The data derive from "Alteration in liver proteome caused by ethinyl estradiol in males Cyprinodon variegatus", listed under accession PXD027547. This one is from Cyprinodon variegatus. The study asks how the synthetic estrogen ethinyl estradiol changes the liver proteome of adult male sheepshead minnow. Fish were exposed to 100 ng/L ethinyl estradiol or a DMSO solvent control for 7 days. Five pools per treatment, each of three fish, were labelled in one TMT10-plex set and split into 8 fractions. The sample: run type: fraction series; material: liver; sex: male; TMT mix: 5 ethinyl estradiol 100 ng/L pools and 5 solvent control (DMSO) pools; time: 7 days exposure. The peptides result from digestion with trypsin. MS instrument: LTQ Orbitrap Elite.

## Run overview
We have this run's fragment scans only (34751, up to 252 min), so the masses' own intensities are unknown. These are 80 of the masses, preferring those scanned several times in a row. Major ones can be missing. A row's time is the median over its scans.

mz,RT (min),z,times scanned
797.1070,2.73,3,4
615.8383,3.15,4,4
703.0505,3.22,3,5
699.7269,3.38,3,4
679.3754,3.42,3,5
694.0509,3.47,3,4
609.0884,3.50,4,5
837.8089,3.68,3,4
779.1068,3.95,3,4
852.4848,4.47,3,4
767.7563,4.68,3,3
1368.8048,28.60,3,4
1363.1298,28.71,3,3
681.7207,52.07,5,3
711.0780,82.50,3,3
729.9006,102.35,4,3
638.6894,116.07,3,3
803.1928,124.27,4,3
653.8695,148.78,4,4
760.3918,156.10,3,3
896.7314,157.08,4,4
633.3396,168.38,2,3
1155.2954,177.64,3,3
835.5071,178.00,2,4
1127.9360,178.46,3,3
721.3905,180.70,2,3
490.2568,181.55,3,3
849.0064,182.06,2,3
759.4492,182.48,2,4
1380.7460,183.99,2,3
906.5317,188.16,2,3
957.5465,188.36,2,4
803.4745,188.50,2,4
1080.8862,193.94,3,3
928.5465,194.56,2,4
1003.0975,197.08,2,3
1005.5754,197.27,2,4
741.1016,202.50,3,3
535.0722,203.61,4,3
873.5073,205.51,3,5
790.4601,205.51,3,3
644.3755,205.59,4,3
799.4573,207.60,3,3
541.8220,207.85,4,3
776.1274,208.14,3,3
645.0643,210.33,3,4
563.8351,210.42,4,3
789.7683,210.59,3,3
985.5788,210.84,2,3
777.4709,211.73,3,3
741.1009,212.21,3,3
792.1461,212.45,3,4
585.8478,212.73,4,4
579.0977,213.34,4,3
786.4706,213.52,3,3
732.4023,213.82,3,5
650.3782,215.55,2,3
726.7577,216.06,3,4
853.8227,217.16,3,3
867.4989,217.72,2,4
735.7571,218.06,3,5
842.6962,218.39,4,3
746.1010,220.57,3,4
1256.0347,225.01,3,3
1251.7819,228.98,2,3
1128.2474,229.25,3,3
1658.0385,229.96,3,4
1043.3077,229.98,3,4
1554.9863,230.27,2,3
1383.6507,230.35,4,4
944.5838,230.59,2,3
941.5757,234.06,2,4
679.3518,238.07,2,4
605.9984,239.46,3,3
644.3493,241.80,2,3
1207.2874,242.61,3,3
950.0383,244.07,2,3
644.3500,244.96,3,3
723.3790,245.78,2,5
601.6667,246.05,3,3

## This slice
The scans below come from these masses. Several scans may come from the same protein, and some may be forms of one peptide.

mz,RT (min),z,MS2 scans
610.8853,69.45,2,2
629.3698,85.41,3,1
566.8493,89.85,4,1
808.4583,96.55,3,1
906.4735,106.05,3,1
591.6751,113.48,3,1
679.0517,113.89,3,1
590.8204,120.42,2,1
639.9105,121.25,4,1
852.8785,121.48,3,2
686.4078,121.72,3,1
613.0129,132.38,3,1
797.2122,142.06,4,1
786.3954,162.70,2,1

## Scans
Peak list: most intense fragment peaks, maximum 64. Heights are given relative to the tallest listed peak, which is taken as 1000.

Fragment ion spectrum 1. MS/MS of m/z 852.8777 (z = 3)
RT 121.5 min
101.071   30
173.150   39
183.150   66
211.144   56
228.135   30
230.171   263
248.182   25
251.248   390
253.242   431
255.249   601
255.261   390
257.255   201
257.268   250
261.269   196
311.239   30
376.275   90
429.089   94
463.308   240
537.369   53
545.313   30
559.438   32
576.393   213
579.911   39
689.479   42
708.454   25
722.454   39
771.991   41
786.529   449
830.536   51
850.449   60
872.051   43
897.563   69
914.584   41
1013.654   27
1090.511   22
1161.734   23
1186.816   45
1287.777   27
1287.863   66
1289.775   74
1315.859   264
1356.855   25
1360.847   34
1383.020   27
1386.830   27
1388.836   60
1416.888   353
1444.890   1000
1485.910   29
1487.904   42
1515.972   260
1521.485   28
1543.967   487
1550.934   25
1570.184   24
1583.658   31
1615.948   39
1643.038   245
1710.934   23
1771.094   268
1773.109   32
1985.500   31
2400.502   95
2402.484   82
Candidates:
- [TMT6plex]-K[TMT6plex]K[TMT6plex]ELEEVVQPIISK[TMT6plex] [0.99]
Labelled peaks:
* 101.071 = immonium Q
* 183.150 = internal PI-CO
* 211.144 = internal PI
* 228.135 = internal VQ
* 230.171 = whole tag
* 376.275 = y1
* 463.308 = y2
* 537.369 = b3^2+
* 559.438 = a1
* 576.393 = y3
* 689.479 = y4
* 786.529 = y5
* 897.563 = y6-NH3
* 914.584 = y6
* 1013.654 = y7
* 1186.816 = b4
* 1287.863 = a5
* 1315.859 = b5
* 1444.890 = b6
* 1515.972 = a7
* 1543.967 = b7
* 1643.038 = b8
* 1771.094 = b9

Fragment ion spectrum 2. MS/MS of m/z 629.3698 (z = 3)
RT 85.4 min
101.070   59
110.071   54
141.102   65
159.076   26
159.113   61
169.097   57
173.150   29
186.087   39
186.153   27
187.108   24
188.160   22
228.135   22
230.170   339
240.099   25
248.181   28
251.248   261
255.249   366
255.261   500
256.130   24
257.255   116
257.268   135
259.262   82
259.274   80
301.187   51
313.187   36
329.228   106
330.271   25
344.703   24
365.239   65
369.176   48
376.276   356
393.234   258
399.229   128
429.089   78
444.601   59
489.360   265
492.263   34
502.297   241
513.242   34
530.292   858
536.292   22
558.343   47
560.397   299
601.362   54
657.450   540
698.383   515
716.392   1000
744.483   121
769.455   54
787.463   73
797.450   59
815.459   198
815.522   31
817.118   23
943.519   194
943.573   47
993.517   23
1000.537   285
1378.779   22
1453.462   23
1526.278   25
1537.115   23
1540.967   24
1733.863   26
Candidates:
- [TMT6plex]-YHVSVQGAASPALK[TMT6plex] [0.99]
Labelled peaks:
* 101.070 = immonium Q
* 110.071 = immonium H
* 141.102 = internal PA-CO
* 159.076 = internal AS
* 159.113 = internal VS-CO
* 169.097 = internal PA
* 186.087 = internal QG
* 187.108 = internal VS
* 228.135 = internal VQ
* 230.170 = whole tag
* 256.130 = internal ASP
* 329.228 = y4^2+
* 365.239 = a1
* 376.276 = y1
* 393.234 = b1
* 399.229 = b5-H2O^2+
* 489.360 = y2
* 492.263 = b7-NH3^2+
* 502.297 = a2
* 530.292 = b2
* 536.292 = b8^2+
* 560.397 = y3
* 601.362 = a3
* 657.450 = y4
* 698.383 = b4-H2O
* 716.392 = b4
* 744.483 = y5
* 787.463 = a5
* 797.450 = b5-H2O
* 815.459 = b5
* 815.522 = y6
* 943.519 = b6
* 943.573 = y8
* 1000.537 = b7

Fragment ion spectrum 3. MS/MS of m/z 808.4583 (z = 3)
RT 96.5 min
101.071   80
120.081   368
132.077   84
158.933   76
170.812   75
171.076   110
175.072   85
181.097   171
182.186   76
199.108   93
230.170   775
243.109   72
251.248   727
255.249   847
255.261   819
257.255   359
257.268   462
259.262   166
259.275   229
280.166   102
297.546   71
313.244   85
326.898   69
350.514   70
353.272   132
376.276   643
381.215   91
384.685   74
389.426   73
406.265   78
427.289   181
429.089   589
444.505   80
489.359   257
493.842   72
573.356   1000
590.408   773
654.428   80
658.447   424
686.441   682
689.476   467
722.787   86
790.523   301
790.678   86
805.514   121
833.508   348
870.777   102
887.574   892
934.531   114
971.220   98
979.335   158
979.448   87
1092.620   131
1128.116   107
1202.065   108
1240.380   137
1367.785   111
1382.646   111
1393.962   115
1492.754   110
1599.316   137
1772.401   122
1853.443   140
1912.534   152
Candidates:
- K[TMT6plex]SQIFSTASDNQPTVTIK[TMT6plex] [0.98]
Labelled peaks:
* 101.071 = immonium Q
* 120.081 = immonium F
* 230.170 = whole tag
* 376.276 = y1
* 427.289 = b2-H2O
* 489.359 = y2
* 573.356 = b3
* 590.408 = y3
* 658.447 = a4
* 686.441 = b4
* 689.476 = y4
* 790.523 = y5
* 805.514 = a5
* 833.508 = b5
* 887.574 = y6
* 1092.620 = b8

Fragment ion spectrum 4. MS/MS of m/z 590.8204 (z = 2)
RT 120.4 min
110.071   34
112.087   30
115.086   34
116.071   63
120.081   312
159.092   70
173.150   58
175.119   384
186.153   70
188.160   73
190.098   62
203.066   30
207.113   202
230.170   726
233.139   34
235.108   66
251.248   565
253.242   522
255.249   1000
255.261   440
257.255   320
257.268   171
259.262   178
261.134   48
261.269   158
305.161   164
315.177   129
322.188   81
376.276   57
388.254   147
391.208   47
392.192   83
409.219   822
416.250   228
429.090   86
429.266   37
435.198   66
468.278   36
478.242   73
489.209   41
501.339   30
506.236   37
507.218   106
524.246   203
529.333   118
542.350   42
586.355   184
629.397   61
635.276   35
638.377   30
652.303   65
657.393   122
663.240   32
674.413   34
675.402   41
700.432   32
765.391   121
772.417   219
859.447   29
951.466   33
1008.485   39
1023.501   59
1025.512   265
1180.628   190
Candidates:
- [TMT6plex]-WLGAN[Deamidated]SFR [0.99]
Labelled peaks:
* 112.087 = immonium R-NH3
* 120.081 = immonium F
* 159.092 = immonium W
* 175.119 = y1
* 230.170 = whole tag
* 305.161 = y2-NH3
* 322.188 = y2
* 388.254 = a1
* 391.208 = y3-H2O
* 392.192 = y3-NH3
* 409.219 = y3
* 416.250 = b1
* 501.339 = a2
* 506.236 = y4-H2O
* 507.218 = y4-NH3
* 524.246 = y4
* 529.333 = b2
* 586.355 = b3
* 629.397 = a4
* 635.276 = y6-NH3
* 652.303 = y6
* 657.393 = b4
* 765.391 = y7
* 772.417 = b5
* 859.447 = b6
* 1180.628 = precursor

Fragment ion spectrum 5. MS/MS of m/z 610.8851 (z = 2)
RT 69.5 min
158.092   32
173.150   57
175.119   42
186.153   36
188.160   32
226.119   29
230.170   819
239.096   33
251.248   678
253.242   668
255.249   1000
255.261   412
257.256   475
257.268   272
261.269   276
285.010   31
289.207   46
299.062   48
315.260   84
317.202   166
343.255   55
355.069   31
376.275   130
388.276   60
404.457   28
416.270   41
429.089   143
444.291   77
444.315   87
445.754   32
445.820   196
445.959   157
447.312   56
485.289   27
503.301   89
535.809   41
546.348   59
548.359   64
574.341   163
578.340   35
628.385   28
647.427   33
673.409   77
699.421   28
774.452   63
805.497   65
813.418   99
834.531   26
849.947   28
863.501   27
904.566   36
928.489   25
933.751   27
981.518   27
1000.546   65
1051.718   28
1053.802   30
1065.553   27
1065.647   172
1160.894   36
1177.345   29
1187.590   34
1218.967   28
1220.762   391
Candidates:
- [TMT6plex]-SVTGVATK[TMT6plex] [0.40]
- [TMT6plex]-SVTGVTAK[TMT6plex] [0.15]
Labelled peaks (top candidate):
* 230.170 = whole tag
* 289.207 = a1
* 317.202 = b1
* 376.275 = y1
* 388.276 = a2
* 416.270 = b2
* 546.348 = a4
* 548.359 = y3
* 574.341 = b4
* 647.427 = y4
* 673.409 = b5
* 805.497 = y6
* 904.566 = y7
* 1220.762 = precursor

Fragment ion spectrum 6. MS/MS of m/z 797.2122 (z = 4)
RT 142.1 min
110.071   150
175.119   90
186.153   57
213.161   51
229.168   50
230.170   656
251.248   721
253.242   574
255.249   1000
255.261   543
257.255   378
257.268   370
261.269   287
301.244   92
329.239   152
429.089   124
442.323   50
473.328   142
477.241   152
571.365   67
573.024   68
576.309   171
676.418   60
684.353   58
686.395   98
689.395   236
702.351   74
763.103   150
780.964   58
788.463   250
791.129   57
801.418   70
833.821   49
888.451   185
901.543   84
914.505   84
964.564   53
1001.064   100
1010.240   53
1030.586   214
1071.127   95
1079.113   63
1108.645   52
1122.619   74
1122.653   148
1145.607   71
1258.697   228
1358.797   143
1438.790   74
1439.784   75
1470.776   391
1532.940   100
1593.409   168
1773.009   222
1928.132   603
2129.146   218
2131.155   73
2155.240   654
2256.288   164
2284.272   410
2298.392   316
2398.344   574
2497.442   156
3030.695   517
Candidates:
- [TMT6plex]-VLEDSDLK[TMT6plex]K[TMT6plex]PDIDEIVLVGGSTR [0.99]
Labelled peaks:
* 175.119 = y1
* 230.170 = whole tag
* 301.244 = a1
* 329.239 = b1
* 442.323 = b2
* 477.241 = y5
* 571.365 = b3
* 576.309 = y6
* 686.395 = b4
* 689.395 = y7
* 788.463 = y8
* 888.451 = b6
* 901.543 = y9
* 964.564 = b11^2+
* 1030.586 = y10
* 1145.607 = y11
* 1258.697 = y12
* 1358.797 = b8
* 1470.776 = y14
* 1593.409 = precursor^2+
* 1928.132 = b11
* 2298.392 = y17
* 2398.344 = b15
* 2497.442 = b16

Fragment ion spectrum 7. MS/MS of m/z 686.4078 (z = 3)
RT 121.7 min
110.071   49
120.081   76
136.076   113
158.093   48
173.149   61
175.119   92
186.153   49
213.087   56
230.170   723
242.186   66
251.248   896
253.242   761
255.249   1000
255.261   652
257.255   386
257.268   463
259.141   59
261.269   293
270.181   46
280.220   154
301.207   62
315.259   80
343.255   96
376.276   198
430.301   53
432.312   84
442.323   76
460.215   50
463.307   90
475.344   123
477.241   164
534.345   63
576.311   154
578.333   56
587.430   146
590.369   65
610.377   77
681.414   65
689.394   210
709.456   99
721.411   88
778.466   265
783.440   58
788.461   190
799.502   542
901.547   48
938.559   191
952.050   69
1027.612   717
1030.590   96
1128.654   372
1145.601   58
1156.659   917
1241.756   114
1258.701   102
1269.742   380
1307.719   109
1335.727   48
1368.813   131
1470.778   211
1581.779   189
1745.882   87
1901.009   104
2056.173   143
Against scan 6, this peptide measures about 1128.62 Da lighter. Shared peaks include scan 6's y5, y6, y7, y8, y9, y10, y12 and y14. Shifted by that mass: that scan's b11 to 799.502 (b3 here), b15 to 1269.742 (b7 here), b16 to 1368.813 (b8 here).
Candidates:
- [TMT6plex]-K[TMT6plex]PDIDEIVLVGGSTR [0.99]
Labelled peaks:
* 158.093 = y1-NH3
* 175.119 = y1
* 230.170 = whole tag
* 259.141 = y2-NH3
* 270.181 = internal LVG
* 460.215 = y5-NH3
* 477.241 = y5
* 576.311 = y6
* 587.430 = b1
* 689.394 = y7
* 788.461 = y8
* 799.502 = b3
* 901.547 = y9
* 1027.612 = b5
* 1030.590 = y10
* 1156.659 = b6
* 1241.756 = a7
* 1258.701 = y12
* 1269.742 = b7
* 1368.813 = b8
* 1470.778 = y14

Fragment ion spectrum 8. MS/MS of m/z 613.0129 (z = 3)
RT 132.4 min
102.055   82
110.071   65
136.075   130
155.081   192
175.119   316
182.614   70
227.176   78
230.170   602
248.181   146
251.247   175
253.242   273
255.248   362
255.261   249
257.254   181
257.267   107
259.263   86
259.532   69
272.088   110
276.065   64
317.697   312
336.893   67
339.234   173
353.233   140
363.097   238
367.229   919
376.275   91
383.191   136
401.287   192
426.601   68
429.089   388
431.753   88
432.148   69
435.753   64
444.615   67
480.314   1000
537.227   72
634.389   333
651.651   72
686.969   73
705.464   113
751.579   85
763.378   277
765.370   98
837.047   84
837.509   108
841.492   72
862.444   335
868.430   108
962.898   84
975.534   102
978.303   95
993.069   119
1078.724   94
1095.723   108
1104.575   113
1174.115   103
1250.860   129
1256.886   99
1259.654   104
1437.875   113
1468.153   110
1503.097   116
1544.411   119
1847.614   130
Candidates:
- [TMT6plex]-HIPGVELVSC[Carbamidomethyl]DLLR [0.99]
Labelled peaks:
* 102.055 = immonium E
* 110.071 = immonium H
* 175.119 = y1
* 230.170 = whole tag
* 317.697 = b4^2+
* 339.234 = a1
* 363.097 = internal SC[Carbamidomethyl]D
* 367.229 = b1
* 383.191 = internal PGVE
* 401.287 = y3
* 431.753 = b6^2+
* 480.314 = b2
* 634.389 = b4
* 763.378 = y6
* 862.444 = y7
* 975.534 = y8
* 1104.575 = y9

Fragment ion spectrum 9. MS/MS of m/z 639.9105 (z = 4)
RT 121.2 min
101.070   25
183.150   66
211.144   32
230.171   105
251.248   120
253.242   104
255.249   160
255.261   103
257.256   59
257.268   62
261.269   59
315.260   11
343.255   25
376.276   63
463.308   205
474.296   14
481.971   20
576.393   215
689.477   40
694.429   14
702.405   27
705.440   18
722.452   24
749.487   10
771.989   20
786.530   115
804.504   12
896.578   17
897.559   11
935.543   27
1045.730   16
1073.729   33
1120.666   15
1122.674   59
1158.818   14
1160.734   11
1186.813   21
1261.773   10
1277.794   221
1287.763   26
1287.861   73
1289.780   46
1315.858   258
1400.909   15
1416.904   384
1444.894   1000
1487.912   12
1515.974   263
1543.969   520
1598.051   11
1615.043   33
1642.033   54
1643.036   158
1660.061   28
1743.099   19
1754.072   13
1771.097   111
Same neutral mass as scan 1, at another charge and at about the same time. Recurring here: scan 1's b7, b8, b9, y1, y2, y3, y4 and y5.
Candidates:
- [TMT6plex]-K[TMT6plex]K[TMT6plex]ELEEVVQPIISK[TMT6plex] [0.99]
Labelled peaks:
* 101.070 = immonium Q
* 183.150 = internal PI-CO
* 211.144 = internal PI
* 230.171 = whole tag
* 376.276 = y1
* 463.308 = y2
* 576.393 = y3
* 689.477 = y4
* 786.530 = y5
* 896.578 = y6-H2O
* 897.559 = y6-NH3
* 1045.730 = a3
* 1073.729 = b3
* 1158.818 = a4
* 1186.813 = b4
* 1287.861 = a5
* 1315.858 = b5
* 1416.904 = a6
* 1444.894 = b6
* 1515.974 = a7
* 1543.969 = b7
* 1615.043 = a8
* 1643.036 = b8
* 1743.099 = a9
* 1754.072 = b9-NH3
* 1771.097 = b9

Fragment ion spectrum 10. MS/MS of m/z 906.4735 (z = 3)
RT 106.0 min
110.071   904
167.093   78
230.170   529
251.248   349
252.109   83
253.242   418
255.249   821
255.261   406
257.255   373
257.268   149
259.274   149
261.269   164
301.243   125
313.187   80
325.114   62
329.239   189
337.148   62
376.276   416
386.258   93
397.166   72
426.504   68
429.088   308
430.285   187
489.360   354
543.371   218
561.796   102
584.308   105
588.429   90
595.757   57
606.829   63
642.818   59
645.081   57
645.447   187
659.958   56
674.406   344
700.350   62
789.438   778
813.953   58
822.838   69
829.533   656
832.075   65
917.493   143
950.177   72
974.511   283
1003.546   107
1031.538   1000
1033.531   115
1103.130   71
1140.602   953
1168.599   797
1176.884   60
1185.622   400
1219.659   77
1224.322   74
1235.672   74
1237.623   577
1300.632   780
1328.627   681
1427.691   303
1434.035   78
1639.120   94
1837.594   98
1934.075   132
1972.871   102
Candidates:
- [TMT6plex]-VTLMDQGGHC[Carbamidomethyl]VASSSEPSGVLK[TMT6plex] [0.99]
Labelled peaks:
* 110.071 = immonium H
* 230.170 = whole tag
* 252.109 = internal GGH
* 301.243 = a1
* 329.239 = b1
* 376.276 = y1
* 397.166 = internal HC[Carbamidomethyl]V
* 430.285 = b2
* 489.360 = y2
* 543.371 = b3
* 588.429 = y3
* 645.447 = y4
* 674.406 = b4
* 789.438 = b5
* 829.533 = y6
* 917.493 = b6
* 974.511 = b7
* 1003.546 = a8
* 1031.538 = b8
* 1140.602 = a9
* 1168.599 = b9
* 1219.659 = y10
* 1300.632 = a10
* 1328.627 = b10
* 1427.691 = b11

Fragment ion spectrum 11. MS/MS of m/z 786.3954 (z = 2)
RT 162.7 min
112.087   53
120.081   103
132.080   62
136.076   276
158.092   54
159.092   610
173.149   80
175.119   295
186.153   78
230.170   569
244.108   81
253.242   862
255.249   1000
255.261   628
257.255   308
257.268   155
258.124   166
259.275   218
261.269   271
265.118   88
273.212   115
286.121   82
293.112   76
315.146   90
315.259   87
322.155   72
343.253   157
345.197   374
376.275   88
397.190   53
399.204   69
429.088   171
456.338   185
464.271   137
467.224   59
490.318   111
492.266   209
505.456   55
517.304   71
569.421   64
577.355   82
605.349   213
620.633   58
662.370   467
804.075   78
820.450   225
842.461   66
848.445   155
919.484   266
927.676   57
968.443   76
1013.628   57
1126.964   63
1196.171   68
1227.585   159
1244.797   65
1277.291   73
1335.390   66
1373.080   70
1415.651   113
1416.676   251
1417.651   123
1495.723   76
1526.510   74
Candidates:
- [TMT6plex]-DFIGWAWYER [0.95]
Labelled peaks:
* 112.087 = immonium R-NH3
* 120.081 = immonium F
* 136.076 = immonium Y
* 158.092 = y1-NH3
* 159.092 = immonium W
* 175.119 = y1
* 230.170 = whole tag
* 315.146 = internal GWA
* 345.197 = b1
* 464.271 = a2
* 467.224 = y3
* 492.266 = b2
* 577.355 = a3
* 605.349 = b3
* 662.370 = b4
* 820.450 = a5
* 848.445 = b5
* 919.484 = b6
* 1227.585 = y9

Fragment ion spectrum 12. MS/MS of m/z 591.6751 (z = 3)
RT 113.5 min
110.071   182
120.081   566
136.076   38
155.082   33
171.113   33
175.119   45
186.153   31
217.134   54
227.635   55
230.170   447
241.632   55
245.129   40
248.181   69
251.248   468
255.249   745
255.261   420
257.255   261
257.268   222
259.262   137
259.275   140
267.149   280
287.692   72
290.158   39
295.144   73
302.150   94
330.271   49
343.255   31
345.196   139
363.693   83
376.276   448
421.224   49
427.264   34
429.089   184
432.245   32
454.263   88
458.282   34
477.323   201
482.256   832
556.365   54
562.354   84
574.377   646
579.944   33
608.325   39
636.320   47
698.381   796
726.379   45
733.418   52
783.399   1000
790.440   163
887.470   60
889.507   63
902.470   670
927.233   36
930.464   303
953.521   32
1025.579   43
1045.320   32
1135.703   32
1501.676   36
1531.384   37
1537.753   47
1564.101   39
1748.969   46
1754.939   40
Candidates:
- [TMT6plex]-DHPFGFVAVPTK[TMT6plex] [0.99]
Labelled peaks:
* 110.071 = immonium H
* 120.081 = immonium F
* 171.113 = internal VA
* 217.134 = internal PF-CO
* 230.170 = whole tag
* 241.632 = b2^2+
* 245.129 = internal PF
* 287.692 = y3^2+
* 290.158 = b3^2+
* 302.150 = internal PFG
* 345.196 = b1
* 363.693 = b4^2+
* 376.276 = y1
* 454.263 = a2
* 477.323 = y2
* 482.256 = b2
* 556.365 = y3-H2O
* 574.377 = y3
* 698.381 = a4
* 726.379 = b4
* 783.399 = b5
* 902.470 = a6
* 930.464 = b6

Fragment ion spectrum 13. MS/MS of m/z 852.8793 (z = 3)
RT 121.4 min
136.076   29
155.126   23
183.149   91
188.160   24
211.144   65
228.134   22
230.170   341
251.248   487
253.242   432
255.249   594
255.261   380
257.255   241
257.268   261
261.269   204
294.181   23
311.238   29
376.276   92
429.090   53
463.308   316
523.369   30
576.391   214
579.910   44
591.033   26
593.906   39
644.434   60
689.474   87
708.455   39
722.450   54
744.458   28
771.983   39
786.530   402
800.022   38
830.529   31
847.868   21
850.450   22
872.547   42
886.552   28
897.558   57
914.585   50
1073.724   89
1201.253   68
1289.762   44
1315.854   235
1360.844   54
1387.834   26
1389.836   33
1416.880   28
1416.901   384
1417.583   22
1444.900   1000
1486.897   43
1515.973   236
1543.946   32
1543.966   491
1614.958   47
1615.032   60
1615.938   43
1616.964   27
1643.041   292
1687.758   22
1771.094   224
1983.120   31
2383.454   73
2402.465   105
Same neutral mass as scan 9, at another charge and at about the same time. Shared peaks include that scan's b7, b8, b9, y1, y2, y3, y4 and y5.
Candidates:
- [TMT6plex]-K[TMT6plex]K[TMT6plex]ELEEVVQPIISK[TMT6plex] [0.99]
Labelled peaks:
* 183.149 = internal PI-CO
* 211.144 = internal PI
* 228.134 = internal VQ
* 230.170 = whole tag
* 376.276 = y1
* 463.308 = y2
* 576.391 = y3
* 593.906 = b4^2+
* 689.474 = y4
* 786.530 = y5
* 897.558 = y6-NH3
* 914.585 = y6
* 1073.724 = b3
* 1315.854 = b5
* 1416.901 = a6
* 1444.900 = b6
* 1515.973 = a7
* 1543.966 = b7
* 1615.032 = a8
* 1643.041 = b8
* 1771.094 = b9

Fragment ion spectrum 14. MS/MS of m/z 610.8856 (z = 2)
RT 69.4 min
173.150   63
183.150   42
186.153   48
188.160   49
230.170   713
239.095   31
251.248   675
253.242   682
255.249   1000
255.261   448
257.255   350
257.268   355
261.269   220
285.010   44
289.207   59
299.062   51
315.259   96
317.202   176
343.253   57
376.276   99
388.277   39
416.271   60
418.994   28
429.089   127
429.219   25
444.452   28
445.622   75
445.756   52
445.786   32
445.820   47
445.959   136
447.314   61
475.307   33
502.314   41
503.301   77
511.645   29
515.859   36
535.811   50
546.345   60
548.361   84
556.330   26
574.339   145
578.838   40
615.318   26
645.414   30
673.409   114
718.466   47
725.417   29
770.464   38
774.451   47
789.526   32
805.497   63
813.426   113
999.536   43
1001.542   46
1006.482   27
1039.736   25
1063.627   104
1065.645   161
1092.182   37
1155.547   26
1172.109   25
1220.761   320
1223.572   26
Candidates:
- [TMT6plex]-SVTGVATK[TMT6plex] [0.30]
- [TMT6plex]-SVTGVTAK[TMT6plex] [0.05]
Labelled peaks (top candidate):
* 230.170 = whole tag
* 289.207 = a1
* 317.202 = b1
* 376.276 = y1
* 388.277 = a2
* 416.271 = b2
* 546.345 = a4
* 548.361 = y3
* 556.330 = b4-H2O
* 574.339 = b4
* 645.414 = a5
* 673.409 = b5
* 805.497 = y6
* 1220.761 = precursor

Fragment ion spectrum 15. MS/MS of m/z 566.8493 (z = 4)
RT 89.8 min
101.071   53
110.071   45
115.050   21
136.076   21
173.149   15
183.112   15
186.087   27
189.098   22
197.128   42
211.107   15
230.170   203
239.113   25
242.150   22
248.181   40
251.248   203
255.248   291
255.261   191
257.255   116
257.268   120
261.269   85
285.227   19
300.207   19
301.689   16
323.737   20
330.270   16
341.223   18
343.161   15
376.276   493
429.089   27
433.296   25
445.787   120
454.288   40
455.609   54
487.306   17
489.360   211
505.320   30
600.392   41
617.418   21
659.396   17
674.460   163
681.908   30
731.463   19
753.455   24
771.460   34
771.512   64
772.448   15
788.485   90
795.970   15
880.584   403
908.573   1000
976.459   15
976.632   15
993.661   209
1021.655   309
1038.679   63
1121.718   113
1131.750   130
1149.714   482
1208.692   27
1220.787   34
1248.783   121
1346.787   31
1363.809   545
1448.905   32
Candidates:
- [TMT6plex]-SK[TMT6plex]PHIQVDIGGGQIK[TMT6plex] [0.99]
Labelled peaks:
* 101.071 = immonium Q
* 110.071 = immonium H
* 115.050 = internal GG
* 186.087 = internal GQ
* 230.170 = whole tag
* 242.150 = internal IQ
* 341.223 = b5^3+
* 343.161 = internal QVD
* 376.276 = y1
* 445.787 = b4-H2O^2+
* 489.360 = y2
* 600.392 = y3-NH3
* 617.418 = y3
* 674.460 = b2
* 731.463 = y5
* 771.460 = y6-NH3
* 771.512 = b3
* 788.485 = y6
* 795.970 = b11^2+
* 908.573 = b4
* 993.661 = a5
* 1021.655 = b5
* 1121.718 = a6
* 1149.714 = b6
* 1220.787 = a7
* 1248.783 = b7
* 1346.787 = b8-NH3
* 1363.809 = b8

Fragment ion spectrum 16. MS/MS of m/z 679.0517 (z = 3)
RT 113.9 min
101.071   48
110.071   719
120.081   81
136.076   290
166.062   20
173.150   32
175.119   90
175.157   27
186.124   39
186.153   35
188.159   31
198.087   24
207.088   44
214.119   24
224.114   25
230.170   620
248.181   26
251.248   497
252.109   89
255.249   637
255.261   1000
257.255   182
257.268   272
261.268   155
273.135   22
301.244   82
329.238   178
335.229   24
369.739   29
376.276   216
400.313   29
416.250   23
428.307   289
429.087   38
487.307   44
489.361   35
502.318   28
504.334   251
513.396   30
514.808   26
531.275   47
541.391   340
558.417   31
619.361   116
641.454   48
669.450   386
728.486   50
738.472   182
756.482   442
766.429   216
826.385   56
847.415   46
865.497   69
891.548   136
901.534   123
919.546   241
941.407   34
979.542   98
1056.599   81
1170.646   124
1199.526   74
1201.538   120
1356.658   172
Candidates:
- [TMT6plex]-VVLQSYHNVFDQK[TMT6plex] [0.99]
Labelled peaks:
* 101.071 = immonium Q
* 110.071 = immonium H
* 120.081 = immonium F
* 136.076 = immonium Y
* 186.124 = internal NV-CO
* 214.119 = internal NV
* 224.114 = internal HN-CO
* 230.170 = whole tag
* 252.109 = internal HN
* 301.244 = a1
* 329.238 = b1
* 376.276 = y1
* 400.313 = a2
* 428.307 = b2
* 487.307 = y2-NH3
* 504.334 = y2
* 513.396 = a3
* 541.391 = b3
* 619.361 = y3
* 641.454 = a4
* 669.450 = b4
* 728.486 = a5
* 738.472 = b5-H2O
* 756.482 = b5
* 766.429 = y4
* 865.497 = y5
* 891.548 = a6
* 901.534 = b6-H2O
* 919.546 = b6
* 979.542 = y6
* 1056.599 = b7
* 1170.646 = b8

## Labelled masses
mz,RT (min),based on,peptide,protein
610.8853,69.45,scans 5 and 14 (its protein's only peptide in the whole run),[TMT6plex]-SVTGVATK[TMT6plex] (only a guess),"BEN domain-containing protein 5 (A0A3Q2G275), if the peptide is right (rests on one peptide)"
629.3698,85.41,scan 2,[TMT6plex]-YHVSVQGAASPALK[TMT6plex],Beta-glucuronidase (A0A3Q2D076)
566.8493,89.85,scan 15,[TMT6plex]-SK[TMT6plex]PHIQVDIGGGQIK[TMT6plex],Endoplasmic reticulum chaperone BIP (A0A3Q2EDD4)
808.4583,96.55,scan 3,K[TMT6plex]SQIFSTASDNQPTVTIK[TMT6plex],Endoplasmic reticulum chaperone BIP (A0A3Q2EDD4)
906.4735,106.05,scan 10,[TMT6plex]-VTLMDQGGHC[Carbamidomethyl]VASSSEPSGVLK[TMT6plex],Beta-glucuronidase (A0A3Q2D076)
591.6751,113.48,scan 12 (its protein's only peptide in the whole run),[TMT6plex]-DHPFGFVAVPTK[TMT6plex],Ubiquitin-conjugating enzyme E2Ia (A0A3Q2DJ63) (rests on one peptide)
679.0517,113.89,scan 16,[TMT6plex]-VVLQSYHNVFDQK[TMT6plex],Beta-glucuronidase (A0A3Q2D076)
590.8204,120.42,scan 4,[TMT6plex]-WLGAN[Deamidated]SFR,Beta-glucuronidase (A0A3Q2D076)
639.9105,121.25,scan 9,[TMT6plex]-K[TMT6plex]K[TMT6plex]ELEEVVQPIISK[TMT6plex],Endoplasmic reticulum chaperone BIP (A0A3Q2EDD4)
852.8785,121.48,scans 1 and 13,[TMT6plex]-K[TMT6plex]K[TMT6plex]ELEEVVQPIISK[TMT6plex],Endoplasmic reticulum chaperone BIP (A0A3Q2EDD4)
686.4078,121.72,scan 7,[TMT6plex]-K[TMT6plex]PDIDEIVLVGGSTR,Endoplasmic reticulum chaperone BIP (A0A3Q2EDD4)
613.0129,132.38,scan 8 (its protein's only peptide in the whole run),[TMT6plex]-HIPGVELVSC[Carbamidomethyl]DLLR,"Serine/threonine-protein phosphatase PGAM5, mitochondrial (A0A3Q2DXG7) (rests on one peptide)"
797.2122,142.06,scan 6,[TMT6plex]-VLEDSDLK[TMT6plex]K[TMT6plex]PDIDEIVLVGGSTR,Endoplasmic reticulum chaperone BIP (A0A3Q2EDD4)
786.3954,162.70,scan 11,[TMT6plex]-DFIGWAWYER,Beta-glucuronidase (A0A3Q2D076)

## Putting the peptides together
- Scans 1, 3, 6, 7, 9, 13 and 15: 5 peptides of Endoplasmic reticulum chaperone BIP (A0A3Q2EDD4). These scans cover residues 122-136, 343-365, 445-462 and 618-631 of its 652 residues.
- Scans 2, 4, 10, 11 and 16: 5 peptides of Beta-glucuronidase (A0A3Q2D076). These scans cover residues 88-97, 239-274, 368-375 and 557-569 of its 639 residues.